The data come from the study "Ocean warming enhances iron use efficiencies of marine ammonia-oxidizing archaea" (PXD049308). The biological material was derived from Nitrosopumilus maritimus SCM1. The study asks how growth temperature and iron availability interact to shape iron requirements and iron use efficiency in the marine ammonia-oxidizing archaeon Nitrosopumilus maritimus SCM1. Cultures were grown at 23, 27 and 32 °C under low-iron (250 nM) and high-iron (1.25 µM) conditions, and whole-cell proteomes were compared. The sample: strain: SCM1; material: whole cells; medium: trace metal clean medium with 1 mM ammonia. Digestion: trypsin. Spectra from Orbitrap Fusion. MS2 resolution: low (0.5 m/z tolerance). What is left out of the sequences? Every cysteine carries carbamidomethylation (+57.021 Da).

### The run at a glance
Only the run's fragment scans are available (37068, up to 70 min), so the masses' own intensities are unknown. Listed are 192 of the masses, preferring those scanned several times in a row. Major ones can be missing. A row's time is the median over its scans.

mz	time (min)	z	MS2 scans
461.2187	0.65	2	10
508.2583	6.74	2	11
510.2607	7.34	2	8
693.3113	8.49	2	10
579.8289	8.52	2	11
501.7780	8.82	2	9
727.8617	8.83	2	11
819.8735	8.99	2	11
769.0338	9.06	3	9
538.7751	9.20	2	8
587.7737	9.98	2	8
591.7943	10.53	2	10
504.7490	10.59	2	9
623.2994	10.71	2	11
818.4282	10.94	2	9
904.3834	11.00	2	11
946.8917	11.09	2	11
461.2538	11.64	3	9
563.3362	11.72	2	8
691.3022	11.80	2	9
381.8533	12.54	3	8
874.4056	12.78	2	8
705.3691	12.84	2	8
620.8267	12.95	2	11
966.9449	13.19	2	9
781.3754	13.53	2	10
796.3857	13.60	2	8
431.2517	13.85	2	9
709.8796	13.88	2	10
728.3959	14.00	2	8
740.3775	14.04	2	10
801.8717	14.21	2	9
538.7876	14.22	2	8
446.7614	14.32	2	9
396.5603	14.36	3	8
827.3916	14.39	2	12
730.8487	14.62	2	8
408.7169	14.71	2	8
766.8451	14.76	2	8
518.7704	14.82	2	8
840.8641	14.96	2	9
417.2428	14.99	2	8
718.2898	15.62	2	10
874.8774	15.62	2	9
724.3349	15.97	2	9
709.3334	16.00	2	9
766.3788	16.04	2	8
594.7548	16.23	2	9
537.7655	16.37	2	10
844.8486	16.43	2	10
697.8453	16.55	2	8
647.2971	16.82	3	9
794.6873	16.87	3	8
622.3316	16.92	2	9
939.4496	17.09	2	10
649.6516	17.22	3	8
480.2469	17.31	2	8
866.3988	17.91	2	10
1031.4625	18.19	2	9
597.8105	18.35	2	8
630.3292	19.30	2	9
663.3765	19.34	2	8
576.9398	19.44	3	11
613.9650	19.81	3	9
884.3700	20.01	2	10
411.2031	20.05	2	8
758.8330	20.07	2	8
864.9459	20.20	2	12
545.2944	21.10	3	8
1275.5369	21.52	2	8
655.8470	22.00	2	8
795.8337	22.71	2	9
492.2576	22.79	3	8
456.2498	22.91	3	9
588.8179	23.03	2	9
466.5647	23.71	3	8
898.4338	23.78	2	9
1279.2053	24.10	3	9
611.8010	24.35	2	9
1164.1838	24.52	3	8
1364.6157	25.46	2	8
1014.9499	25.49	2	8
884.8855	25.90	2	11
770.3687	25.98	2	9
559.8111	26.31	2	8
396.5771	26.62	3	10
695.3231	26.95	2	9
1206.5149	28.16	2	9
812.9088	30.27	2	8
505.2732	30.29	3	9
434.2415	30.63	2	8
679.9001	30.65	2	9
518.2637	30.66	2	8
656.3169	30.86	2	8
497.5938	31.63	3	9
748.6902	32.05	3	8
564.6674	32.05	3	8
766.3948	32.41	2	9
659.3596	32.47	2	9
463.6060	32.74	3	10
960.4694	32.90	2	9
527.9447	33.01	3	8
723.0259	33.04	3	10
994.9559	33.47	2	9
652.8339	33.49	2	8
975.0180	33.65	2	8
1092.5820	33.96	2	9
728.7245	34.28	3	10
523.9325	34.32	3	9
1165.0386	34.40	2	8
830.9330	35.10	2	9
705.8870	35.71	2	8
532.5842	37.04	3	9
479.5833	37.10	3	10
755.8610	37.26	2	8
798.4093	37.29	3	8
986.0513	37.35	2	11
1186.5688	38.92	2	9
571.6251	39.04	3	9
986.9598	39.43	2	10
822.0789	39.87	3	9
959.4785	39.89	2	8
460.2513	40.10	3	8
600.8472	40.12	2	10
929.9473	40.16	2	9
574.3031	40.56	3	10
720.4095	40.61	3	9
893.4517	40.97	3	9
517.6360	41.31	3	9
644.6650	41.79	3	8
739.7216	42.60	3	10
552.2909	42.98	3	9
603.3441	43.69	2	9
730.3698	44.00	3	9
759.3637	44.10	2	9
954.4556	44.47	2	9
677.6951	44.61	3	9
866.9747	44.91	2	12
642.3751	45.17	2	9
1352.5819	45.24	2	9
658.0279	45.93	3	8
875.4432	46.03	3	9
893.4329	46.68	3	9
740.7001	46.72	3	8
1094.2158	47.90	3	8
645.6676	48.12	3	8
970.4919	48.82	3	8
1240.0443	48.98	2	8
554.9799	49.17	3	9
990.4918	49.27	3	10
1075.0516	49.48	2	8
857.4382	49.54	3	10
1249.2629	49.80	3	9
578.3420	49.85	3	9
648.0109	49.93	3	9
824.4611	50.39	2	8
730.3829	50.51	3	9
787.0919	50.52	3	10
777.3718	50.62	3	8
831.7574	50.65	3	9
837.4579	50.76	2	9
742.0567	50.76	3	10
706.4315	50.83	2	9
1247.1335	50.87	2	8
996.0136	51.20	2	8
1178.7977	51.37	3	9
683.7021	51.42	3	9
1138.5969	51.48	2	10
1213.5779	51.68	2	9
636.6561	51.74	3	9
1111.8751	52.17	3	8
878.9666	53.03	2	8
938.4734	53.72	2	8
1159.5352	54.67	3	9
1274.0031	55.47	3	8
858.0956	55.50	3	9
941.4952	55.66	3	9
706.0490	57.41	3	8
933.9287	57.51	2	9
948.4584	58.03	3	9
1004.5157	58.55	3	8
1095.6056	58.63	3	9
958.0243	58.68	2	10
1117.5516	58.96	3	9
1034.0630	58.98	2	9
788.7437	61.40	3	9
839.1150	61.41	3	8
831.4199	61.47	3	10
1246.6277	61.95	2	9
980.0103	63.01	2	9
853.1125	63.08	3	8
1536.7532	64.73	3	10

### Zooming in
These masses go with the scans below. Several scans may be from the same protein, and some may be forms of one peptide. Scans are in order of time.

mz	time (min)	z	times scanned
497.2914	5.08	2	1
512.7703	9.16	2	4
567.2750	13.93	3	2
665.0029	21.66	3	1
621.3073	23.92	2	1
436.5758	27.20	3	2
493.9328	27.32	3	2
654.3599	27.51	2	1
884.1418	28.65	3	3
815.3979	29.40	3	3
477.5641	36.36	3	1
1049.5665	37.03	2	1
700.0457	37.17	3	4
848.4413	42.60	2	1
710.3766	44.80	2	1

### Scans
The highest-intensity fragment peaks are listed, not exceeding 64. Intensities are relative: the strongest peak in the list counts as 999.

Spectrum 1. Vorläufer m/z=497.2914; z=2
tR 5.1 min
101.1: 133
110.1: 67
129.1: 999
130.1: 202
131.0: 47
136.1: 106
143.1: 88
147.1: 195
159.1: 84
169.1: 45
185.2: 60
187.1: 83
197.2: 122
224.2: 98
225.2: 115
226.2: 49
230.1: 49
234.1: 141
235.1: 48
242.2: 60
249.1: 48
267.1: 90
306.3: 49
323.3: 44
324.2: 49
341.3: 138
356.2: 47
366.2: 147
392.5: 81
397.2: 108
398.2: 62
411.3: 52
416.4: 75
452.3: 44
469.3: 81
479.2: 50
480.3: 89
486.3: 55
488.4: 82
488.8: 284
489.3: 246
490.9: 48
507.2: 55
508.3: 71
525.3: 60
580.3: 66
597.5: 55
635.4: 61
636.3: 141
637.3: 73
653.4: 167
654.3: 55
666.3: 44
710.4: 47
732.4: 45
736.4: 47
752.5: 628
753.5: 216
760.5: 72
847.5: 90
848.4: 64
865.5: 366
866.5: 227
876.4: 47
Putative peptide: KLVQQYSK, probability 99%
From: D-alanine--D-alanine ligase (Nmar_1008, A9A3H2)
Peak assignments:
mz,ion
101.1,a1
129.1,y1-H2O
136.1,imm Y
147.1,y1
224.2,b2-H2O
225.2,b2-NH3
234.1,y2
242.2,b2
323.3,b3-H2O
324.2,b3-NH3
341.3,b3
397.2,y3
452.3,b4-NH3
469.3,b4
488.4,precursor-H2O++
507.2,y4-H2O
508.3,y4-NH3
525.3,y4
580.3,b5-NH3
597.5,b5
635.4,y5-H2O
636.3,y5-NH3
637.3,y5-NH3 iso1
653.4,y5
654.3,y5 iso1
732.4,a6
752.5,y6
753.5,y6 iso1
760.5,b6
847.5,b7
865.5,y7
866.5,y7 iso1

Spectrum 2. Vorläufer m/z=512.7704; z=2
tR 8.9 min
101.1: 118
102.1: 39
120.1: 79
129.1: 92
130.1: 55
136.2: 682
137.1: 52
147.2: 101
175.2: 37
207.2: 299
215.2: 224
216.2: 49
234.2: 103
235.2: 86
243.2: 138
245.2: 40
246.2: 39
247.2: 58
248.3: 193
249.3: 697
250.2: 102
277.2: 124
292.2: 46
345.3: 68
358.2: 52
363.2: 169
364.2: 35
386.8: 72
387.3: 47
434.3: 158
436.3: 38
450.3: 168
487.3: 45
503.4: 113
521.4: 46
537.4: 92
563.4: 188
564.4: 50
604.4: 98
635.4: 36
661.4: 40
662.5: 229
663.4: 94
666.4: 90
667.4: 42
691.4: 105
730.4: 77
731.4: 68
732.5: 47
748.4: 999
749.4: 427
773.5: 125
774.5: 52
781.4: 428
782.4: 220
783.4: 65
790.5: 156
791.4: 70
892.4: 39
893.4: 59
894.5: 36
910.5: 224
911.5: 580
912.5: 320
Putative peptide: IYGSGIAESK, probability 99%
From: D-alanine--D-alanine ligase (Nmar_1008, A9A3H2)
Peak assignments:
mz,ion
129.1,y1-H2O
136.2,imm Y
147.2,y1
234.2,y2
249.3,a2
277.2,b2
345.3,y3-H2O
363.2,y3
364.2,y3 iso1
434.3,y4
450.3,a5
563.4,a6
604.4,y6
662.5,b7
663.4,b7 iso1
691.4,y7
730.4,y8-H2O
748.4,y8
749.4,y8 iso1
773.5,b8-H2O
774.5,b8-H2O iso1
791.4,b8
893.4,y9-H2O
911.5,y9
912.5,y9 iso1

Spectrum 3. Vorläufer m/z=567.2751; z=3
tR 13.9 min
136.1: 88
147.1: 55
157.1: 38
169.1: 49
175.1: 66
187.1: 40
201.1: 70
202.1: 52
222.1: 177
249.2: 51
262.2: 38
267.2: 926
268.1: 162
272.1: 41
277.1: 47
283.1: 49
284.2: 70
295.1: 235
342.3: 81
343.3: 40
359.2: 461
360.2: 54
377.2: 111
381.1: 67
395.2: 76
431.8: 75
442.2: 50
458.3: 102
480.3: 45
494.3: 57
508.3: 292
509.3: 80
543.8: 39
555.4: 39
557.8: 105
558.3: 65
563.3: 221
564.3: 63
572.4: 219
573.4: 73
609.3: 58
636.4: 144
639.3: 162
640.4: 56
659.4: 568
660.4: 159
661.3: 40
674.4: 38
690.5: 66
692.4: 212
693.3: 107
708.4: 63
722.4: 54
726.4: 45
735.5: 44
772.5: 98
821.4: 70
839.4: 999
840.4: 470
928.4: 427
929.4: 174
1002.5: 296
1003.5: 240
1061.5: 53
Putative peptide: HEQIMSSDISNVPSR, probability 99%
From: D-alanine--D-alanine ligase (Nmar_1008, A9A3H2)
Peak assignments:
mz,ion
175.1,y1
249.2,b2-H2O
262.2,y2
267.2,b2
342.3,y3-NH3
359.2,y3
360.2,y3 iso1
377.2,b3-H2O
395.2,b3
458.3,y4
480.3,a4
508.3,b4
509.3,b4 iso1
555.4,y5-NH3
572.4,y5
573.4,y5 iso1
639.3,b5
640.4,b5 iso1
659.4,y6
660.4,y6 iso1
726.4,b6
772.5,y7
928.4,b8
929.4,b8 iso1
1061.5,y10

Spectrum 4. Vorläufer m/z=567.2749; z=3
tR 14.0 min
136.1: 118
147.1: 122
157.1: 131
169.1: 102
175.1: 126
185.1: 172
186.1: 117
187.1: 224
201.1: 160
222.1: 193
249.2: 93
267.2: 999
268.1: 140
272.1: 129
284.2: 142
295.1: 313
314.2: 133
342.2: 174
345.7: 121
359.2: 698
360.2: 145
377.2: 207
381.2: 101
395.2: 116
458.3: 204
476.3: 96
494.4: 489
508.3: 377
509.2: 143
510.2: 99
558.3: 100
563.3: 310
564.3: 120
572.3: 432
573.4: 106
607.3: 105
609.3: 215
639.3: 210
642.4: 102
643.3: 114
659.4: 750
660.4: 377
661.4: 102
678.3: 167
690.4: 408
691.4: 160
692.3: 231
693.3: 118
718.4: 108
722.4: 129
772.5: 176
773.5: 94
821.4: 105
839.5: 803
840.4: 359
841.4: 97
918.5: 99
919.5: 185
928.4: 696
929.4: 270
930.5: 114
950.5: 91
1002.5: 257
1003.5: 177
The same precursor as scan 3 and at about the same time. Recurring here: scan 3's b5, b8, y1, y3, y4, y5, y6 and y7.
Putative peptide: HEQIMSSDISNVPSR, probability 99%
From: D-alanine--D-alanine ligase (Nmar_1008, A9A3H2)
Peak assignments:
mz,ion
157.1,y1-H2O
175.1,y1
249.2,b2-H2O
267.2,b2
342.2,y3-NH3
359.2,y3
360.2,y3 iso1
377.2,b3-H2O
395.2,b3
458.3,y4
508.3,b4
509.2,b4 iso1
572.3,y5
573.4,y5 iso1
639.3,b5
642.4,y6-NH3
659.4,y6
660.4,y6 iso1
772.5,y7
773.5,y7 iso1
928.4,b8
929.4,b8 iso1

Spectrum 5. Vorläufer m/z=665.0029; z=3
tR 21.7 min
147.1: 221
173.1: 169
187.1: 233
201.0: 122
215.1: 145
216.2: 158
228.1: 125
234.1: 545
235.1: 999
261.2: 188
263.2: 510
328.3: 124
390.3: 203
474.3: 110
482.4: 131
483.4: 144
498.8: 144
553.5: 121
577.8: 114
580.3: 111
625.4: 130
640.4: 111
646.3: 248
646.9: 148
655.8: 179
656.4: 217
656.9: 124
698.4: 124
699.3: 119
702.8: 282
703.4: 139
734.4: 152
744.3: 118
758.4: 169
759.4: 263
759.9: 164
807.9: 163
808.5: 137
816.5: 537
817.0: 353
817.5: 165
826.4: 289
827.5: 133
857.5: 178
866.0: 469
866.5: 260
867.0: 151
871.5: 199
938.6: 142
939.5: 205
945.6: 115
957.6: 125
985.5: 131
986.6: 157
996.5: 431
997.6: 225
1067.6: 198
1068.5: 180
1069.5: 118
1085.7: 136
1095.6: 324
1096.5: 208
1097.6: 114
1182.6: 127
Putative peptide: DFVNLNTHVHNIDNVNK, probability 99%
From: D-alanine--D-alanine ligase (Nmar_1008, A9A3H2)
Peak assignments:
mz,ion
147.1,y1
235.1,a2
261.2,y2
263.2,b2
474.3,y4
580.3,b10-H2O++
702.8,y12++ or b12++
703.4,b6
759.4,y13++
816.5,y7
866.0,y15++
939.5,y16++

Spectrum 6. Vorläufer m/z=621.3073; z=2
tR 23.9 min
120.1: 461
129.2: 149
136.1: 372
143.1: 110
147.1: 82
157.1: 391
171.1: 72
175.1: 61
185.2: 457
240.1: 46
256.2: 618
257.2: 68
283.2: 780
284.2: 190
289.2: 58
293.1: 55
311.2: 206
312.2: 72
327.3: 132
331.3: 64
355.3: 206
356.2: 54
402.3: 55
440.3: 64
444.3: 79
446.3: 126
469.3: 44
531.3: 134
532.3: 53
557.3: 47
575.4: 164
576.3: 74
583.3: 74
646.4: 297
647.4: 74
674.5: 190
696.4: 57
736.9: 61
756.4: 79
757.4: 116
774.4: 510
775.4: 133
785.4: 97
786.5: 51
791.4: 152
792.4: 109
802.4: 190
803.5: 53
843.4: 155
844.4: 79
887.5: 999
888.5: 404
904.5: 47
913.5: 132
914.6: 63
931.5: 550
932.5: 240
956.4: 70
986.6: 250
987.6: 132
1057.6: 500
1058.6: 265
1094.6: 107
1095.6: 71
Putative peptide: FYEQVEDLAK, probability 99%
From: D-alanine--D-alanine ligase (Nmar_1008, A9A3H2)
Peak assignments:
mz,ion
129.2,y1-H2O
136.1,imm Y
147.1,y1
283.2,a2
293.1,b2-H2O
311.2,b2
331.3,y3
440.3,b3
446.3,y4
557.3,y5-H2O
575.4,y5
576.3,y5 iso1
674.5,y6
785.4,y7-NH3
786.5,y7-NH3 iso1
802.4,y7
803.5,y7 iso1
913.5,y8-H2O
931.5,y8
932.5,y8 iso1
1094.6,y9
1095.6,b9

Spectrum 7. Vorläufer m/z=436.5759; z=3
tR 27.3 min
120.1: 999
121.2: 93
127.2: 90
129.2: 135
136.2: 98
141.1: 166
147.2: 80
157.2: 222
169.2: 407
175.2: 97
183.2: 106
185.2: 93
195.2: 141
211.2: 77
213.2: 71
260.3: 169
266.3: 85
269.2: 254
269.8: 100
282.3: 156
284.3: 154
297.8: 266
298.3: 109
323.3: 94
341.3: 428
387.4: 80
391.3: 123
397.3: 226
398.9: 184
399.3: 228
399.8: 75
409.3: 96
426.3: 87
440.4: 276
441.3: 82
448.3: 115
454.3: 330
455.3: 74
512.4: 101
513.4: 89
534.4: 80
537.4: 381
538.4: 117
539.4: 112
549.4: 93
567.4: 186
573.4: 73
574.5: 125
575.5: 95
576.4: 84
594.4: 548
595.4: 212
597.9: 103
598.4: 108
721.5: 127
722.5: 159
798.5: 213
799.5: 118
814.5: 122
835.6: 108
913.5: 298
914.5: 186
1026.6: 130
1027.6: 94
Putative peptide: LPALDGFGPVGHK, probability 99%
From: D-alanine--D-alanine ligase (Nmar_1008, A9A3H2)
Peak assignments:
mz,ion
120.1,imm F
129.2,y1-H2O
147.2,y1
183.2,a2
211.2,b2
266.3,y2-H2O
269.2,y5++
282.3,b3
284.3,y2
297.8,y6++
323.3,y3-H2O
341.3,y3
440.4,y4
441.3,y4 iso1
537.4,y5
538.4,y5 iso1
549.4,y11++ or b6-H2O
567.4,b6
594.4,y6
595.4,y6 iso1
597.9,y12++
798.5,y8
799.5,y8 iso1
913.5,y9
914.5,y9 iso1
1026.6,y10
1027.6,y10 iso1

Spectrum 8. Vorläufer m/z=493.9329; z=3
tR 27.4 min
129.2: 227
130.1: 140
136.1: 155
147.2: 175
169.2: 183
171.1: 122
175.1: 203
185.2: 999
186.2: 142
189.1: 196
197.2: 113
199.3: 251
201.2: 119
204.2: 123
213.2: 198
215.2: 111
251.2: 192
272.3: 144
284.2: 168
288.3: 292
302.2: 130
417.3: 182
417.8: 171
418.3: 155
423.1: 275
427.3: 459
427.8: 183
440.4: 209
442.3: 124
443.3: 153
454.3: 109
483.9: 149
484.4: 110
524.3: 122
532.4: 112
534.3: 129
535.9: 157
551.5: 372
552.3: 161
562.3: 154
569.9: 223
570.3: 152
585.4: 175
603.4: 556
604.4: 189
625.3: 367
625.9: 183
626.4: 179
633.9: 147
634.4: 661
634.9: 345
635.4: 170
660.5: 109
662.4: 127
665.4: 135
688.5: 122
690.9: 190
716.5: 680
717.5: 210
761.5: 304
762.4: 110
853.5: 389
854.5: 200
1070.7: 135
Putative peptide: VIEGDIHLADELR, probability 99%
From: D-alanine--D-alanine ligase (Nmar_1008, A9A3H2)
Peak assignments:
mz,ion
175.1,y1
185.2,a2
213.2,b2
288.3,y2
302.2,y5++
417.3,y3
427.3,y7++
483.9,y8++
532.4,y4 or b10++
569.9,y10++
585.4,y5-H2O
603.4,y5
604.4,y5 iso1
625.3,y11-H2O++
634.4,y11++
690.9,y12++
716.5,y6
717.5,y6 iso1
853.5,y7
854.5,y7 iso1

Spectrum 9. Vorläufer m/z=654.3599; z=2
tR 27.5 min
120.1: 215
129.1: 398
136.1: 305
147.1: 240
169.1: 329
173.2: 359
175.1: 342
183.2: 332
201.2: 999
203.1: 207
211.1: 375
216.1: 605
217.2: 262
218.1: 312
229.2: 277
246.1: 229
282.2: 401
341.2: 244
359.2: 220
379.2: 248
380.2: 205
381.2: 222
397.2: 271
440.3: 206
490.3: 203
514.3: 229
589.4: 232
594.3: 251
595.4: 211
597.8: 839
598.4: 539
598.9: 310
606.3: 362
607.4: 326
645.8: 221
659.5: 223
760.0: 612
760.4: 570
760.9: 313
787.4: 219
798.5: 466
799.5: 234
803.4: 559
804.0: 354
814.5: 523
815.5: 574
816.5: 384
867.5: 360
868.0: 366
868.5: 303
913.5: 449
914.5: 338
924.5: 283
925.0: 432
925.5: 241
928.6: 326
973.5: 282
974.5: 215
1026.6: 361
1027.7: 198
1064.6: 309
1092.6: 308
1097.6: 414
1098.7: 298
Same neutral mass as scan 7, at another charge and at about the same time. Shared peaks include that scan's y1, y3, y4, y6, y8, y9, y10 and y12++.
Putative peptide: LPALDGFGPVGHK, probability 99%
From: D-alanine--D-alanine ligase (Nmar_1008, A9A3H2)
Peak assignments:
mz,ion
120.1,imm F
129.1,y1-H2O
147.1,y1
183.2,a2
211.1,b2
282.2,b3
341.2,y3
440.3,y4
594.3,y6
597.8,y12++
798.5,y8
799.5,y8 iso1
913.5,y9
1026.6,y10
1027.7,y10 iso1
1097.6,y11
1098.7,y11 iso1

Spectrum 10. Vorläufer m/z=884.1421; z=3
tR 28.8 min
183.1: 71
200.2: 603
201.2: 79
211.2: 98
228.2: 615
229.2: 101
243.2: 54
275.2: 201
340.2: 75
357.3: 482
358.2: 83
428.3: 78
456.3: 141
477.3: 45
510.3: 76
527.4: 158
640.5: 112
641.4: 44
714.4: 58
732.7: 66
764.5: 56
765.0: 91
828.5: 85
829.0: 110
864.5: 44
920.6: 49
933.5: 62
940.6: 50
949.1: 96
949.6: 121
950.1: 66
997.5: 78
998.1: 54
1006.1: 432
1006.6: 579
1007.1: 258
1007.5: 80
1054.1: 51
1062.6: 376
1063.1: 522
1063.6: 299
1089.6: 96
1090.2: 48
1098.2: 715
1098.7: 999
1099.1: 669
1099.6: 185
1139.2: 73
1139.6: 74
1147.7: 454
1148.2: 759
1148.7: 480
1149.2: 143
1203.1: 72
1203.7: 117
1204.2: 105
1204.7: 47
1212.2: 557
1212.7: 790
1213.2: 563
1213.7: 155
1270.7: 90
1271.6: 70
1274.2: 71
Putative peptide: NLEVAINQIQTRPPVIEEESDKK, probability 99%
From: D-alanine--D-alanine ligase (Nmar_1008, A9A3H2)
Peak assignments:
mz,ion
200.2,a2
211.2,b2-NH3
228.2,b2
275.2,y2
340.2,b3-NH3
357.3,b3
358.2,b3 iso1
428.3,a4
456.3,b4
477.3,y4
527.4,b5
640.5,b6
641.4,b6 iso1
714.4,y12++
764.5,y13++
828.5,y14++ or b15-H2O++
949.1,y16++
1006.1,y17++
1062.6,y18++
1098.2,y19++
1147.7,y20++
1203.1,y21-H2O++
1212.2,y21++
1270.7,y11
1271.6,y11 iso1

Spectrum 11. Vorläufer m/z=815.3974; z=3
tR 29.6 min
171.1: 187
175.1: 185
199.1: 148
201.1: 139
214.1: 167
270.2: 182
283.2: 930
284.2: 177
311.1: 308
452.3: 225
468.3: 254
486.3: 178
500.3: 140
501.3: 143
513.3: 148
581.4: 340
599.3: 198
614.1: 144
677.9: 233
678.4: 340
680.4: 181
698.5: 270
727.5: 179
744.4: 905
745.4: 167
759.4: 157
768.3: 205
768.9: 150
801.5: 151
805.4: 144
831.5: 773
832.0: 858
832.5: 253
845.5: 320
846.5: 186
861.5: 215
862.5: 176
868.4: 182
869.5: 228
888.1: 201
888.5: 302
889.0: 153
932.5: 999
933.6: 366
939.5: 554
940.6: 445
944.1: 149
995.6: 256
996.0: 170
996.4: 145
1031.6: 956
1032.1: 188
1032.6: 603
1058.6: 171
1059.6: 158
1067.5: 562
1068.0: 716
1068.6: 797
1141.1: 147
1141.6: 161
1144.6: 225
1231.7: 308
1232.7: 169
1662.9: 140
Putative peptide: YFGSSQLPETEHEPDLTQPLR, probability 99%
From: D-alanine--D-alanine ligase (Nmar_1008, A9A3H2)
Peak assignments:
mz,ion
175.1,y1
270.2,y2-H2O
283.2,a2
311.1,b2
513.3,y4
614.1,y5
727.5,y6
744.4,b13-H2O++
831.5,y14++
888.1,y15++
939.5,y8
995.6,y17++
1058.6,y19-H2O++
1068.0,y19++
1068.6,y9
1141.1,y20++

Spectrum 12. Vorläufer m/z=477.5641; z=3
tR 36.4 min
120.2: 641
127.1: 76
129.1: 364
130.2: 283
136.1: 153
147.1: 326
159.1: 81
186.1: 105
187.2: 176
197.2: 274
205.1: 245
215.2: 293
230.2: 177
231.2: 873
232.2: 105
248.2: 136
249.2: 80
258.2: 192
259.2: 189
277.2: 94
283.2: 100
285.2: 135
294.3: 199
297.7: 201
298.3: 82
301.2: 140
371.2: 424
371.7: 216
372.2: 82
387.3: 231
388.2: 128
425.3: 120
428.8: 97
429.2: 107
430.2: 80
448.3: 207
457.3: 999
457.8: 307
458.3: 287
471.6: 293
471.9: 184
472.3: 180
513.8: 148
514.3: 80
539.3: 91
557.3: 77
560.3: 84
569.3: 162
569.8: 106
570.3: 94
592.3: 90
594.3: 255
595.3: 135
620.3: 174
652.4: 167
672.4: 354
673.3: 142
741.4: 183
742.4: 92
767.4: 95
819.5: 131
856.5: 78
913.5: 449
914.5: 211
Putative peptide: QFEIGDFHYFK, probability 99%
From: D-alanine--D-alanine ligase (Nmar_1008, A9A3H2)
Peak assignments:
mz,ion
120.2,imm F
129.1,y1-H2O
136.1,imm Y
147.1,y1
248.2,a2
258.2,b2-H2O
277.2,y2-NH3
294.3,y2
297.7,y4++
371.2,y5++
428.8,y6++
457.3,y3
471.6,precursor-H2O+++
513.8,y8++
557.3,b5-H2O
560.3,b9-H2O++
569.3,b9++ or y9-H2O++
594.3,y4
672.4,b6-H2O
673.3,b6-H2O iso1
741.4,y5
742.4,y5 iso1
856.5,y6
913.5,y7
914.5,y7 iso1

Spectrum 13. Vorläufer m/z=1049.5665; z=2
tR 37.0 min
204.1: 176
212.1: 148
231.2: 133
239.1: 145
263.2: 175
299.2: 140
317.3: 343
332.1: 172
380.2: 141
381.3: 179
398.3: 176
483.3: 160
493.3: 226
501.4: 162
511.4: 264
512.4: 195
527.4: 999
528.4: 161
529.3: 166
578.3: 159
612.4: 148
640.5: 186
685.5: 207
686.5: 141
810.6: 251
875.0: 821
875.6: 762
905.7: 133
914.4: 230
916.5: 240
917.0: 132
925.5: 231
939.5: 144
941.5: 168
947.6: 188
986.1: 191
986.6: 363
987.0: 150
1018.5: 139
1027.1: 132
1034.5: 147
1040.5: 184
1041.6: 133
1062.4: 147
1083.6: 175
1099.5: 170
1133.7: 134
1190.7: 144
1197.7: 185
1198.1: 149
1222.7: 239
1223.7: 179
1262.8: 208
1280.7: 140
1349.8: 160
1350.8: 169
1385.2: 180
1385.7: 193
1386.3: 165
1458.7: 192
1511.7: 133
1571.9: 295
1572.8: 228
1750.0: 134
Putative peptide: FTTPNSTSSDIHGIIPILGK, probability 99%
From: D-alanine--D-alanine ligase (Nmar_1008, A9A3H2)
Peak assignments:
mz,ion
204.1,y2
231.2,b2-H2O
317.3,y3
332.1,b3-H2O
527.4,y5
528.4,y5 iso1
640.5,y6
810.6,y8
875.0,y17++
925.5,y18++
947.6,y9
1040.5,precursor-H2O++
1262.8,y12
1349.8,y13
1350.8,y13 iso1
1458.7,b14
1571.9,b15
1572.8,b15 iso1

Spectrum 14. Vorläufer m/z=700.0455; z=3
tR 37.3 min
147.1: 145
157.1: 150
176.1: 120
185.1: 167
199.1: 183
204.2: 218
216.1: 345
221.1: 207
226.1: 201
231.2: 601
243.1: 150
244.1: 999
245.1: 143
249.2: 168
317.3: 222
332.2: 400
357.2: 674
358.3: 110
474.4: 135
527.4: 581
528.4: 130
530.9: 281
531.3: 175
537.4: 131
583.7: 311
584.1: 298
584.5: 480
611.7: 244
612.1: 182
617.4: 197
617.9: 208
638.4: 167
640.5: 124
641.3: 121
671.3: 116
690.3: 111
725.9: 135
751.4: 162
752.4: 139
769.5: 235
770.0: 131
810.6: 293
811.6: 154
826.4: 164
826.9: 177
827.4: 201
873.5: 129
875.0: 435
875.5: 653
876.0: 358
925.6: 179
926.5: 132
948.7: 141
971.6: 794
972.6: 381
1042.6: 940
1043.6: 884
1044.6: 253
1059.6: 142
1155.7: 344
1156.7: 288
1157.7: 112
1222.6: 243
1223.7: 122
The same neutral mass as scan 13, at another charge and at about the same time. Recurring here: that scan's y2, y3, y5, y6, y8, y17++ and y18++.
Putative peptide: FTTPNSTSSDIHGIIPILGK, probability 99%
From: D-alanine--D-alanine ligase (Nmar_1008, A9A3H2)
Peak assignments:
mz,ion
147.1,y1
204.2,y2
221.1,a2
231.2,b2-H2O
249.2,b2
317.3,y3
332.2,b3-H2O
474.4,y9++
527.4,y5
528.4,y5 iso1
530.9,y10++
583.7,y17+++
640.5,y6
725.9,y14++
769.5,y15++
810.6,y8
811.6,y8 iso1
875.0,y17++
925.6,y18++

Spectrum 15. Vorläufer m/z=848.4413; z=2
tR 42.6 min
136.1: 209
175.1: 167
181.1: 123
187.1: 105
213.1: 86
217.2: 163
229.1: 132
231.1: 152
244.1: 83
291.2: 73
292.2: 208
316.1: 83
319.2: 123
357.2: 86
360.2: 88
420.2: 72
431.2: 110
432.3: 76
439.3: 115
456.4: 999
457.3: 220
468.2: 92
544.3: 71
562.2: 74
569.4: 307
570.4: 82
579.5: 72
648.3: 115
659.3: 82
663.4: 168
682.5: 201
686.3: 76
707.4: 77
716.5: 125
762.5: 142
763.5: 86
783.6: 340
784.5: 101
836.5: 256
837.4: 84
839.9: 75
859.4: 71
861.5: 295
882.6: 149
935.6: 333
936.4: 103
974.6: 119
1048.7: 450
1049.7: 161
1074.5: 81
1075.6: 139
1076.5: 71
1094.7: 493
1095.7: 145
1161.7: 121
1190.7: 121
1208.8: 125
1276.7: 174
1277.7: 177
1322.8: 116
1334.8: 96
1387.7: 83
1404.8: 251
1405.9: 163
Putative peptide: YQQDILVEQFISGR, probability 99%
From: D-alanine--D-alanine ligase (Nmar_1008, A9A3H2)
Peak assignments:
mz,ion
175.1,y1
292.2,b2
319.2,y3
420.2,b3
432.3,y4
468.2,y8++
562.2,y5-NH3
579.5,y5
648.3,b5
707.4,y6
836.5,y7
837.4,y7 iso1
935.6,y8
936.4,y8 iso1
1048.7,y9
1049.7,y9 iso1
1161.7,y10
1276.7,y11
1387.7,y12-NH3
1404.8,y12
1405.9,y12 iso1

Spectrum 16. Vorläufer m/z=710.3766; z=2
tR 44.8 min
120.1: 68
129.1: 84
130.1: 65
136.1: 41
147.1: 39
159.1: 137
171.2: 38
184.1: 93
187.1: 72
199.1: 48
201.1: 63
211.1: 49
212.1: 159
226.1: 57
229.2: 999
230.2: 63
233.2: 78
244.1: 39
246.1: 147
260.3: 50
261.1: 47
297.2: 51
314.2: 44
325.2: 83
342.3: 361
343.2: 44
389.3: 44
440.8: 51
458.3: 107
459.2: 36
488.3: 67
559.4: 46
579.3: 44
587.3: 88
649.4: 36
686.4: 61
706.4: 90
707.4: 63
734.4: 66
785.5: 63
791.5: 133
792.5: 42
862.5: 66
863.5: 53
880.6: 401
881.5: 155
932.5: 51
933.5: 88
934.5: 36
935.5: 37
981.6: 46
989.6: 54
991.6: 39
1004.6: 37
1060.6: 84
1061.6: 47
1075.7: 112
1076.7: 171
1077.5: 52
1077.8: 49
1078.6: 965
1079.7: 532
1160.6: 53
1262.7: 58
Putative peptide: NNIPTPGFWVFK, probability 98%
From: D-alanine--D-alanine ligase (Nmar_1008, A9A3H2)
Peak assignments:
mz,ion
120.1,imm F
129.1,y1-H2O
147.1,y1
159.1,imm W
201.1,a2
211.1,b2-H2O
212.1,b2-NH3
229.2,b2
314.2,a3
325.2,b3-NH3
342.3,b3
440.8,y7++
579.3,y4
587.3,y10-H2O++
862.5,y7-H2O
880.6,y7
881.5,y7 iso1
981.6,y8
1060.6,y9-H2O
1078.6,y9
1079.7,y9 iso1

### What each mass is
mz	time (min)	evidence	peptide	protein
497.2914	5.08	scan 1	KLVQQYSK	D-alanine--D-alanine ligase (A9A3H2)
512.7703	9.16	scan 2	IYGSGIAESK	D-alanine--D-alanine ligase (A9A3H2)
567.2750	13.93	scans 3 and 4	HEQIMSSDISNVPSR	D-alanine--D-alanine ligase (A9A3H2)
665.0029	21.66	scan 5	DFVNLNTHVHNIDNVNK	D-alanine--D-alanine ligase (A9A3H2)
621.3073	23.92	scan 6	FYEQVEDLAK	D-alanine--D-alanine ligase (A9A3H2)
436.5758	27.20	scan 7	LPALDGFGPVGHK	D-alanine--D-alanine ligase (A9A3H2)
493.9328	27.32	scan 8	VIEGDIHLADELR	D-alanine--D-alanine ligase (A9A3H2)
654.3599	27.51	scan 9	LPALDGFGPVGHK	D-alanine--D-alanine ligase (A9A3H2)
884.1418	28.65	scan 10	NLEVAINQIQTRPPVIEEESDKK	D-alanine--D-alanine ligase (A9A3H2)
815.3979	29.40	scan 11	YFGSSQLPETEHEPDLTQPLR	D-alanine--D-alanine ligase (A9A3H2)
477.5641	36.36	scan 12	QFEIGDFHYFK	D-alanine--D-alanine ligase (A9A3H2)
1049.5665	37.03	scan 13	FTTPNSTSSDIHGIIPILGK	D-alanine--D-alanine ligase (A9A3H2)
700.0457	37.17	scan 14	FTTPNSTSSDIHGIIPILGK	D-alanine--D-alanine ligase (A9A3H2)
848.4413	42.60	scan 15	YQQDILVEQFISGR	D-alanine--D-alanine ligase (A9A3H2)
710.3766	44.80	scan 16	NNIPTPGFWVFK	D-alanine--D-alanine ligase (A9A3H2)

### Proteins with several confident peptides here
- Scans 1, 2, 3, 4, 5, 6, 7, 8, 9, 10, 11, 12, 13, 14, 15 and 16: 13 peptides of D-alanine--D-alanine ligase (Nmar_1008, A9A3H2). These scans cover residues 71-83, 149-160, 206-219, 348-368, 388-404, 425-435, 469-478, 519-526, 557-576, 645-677 and 686-713 of its 743 residues.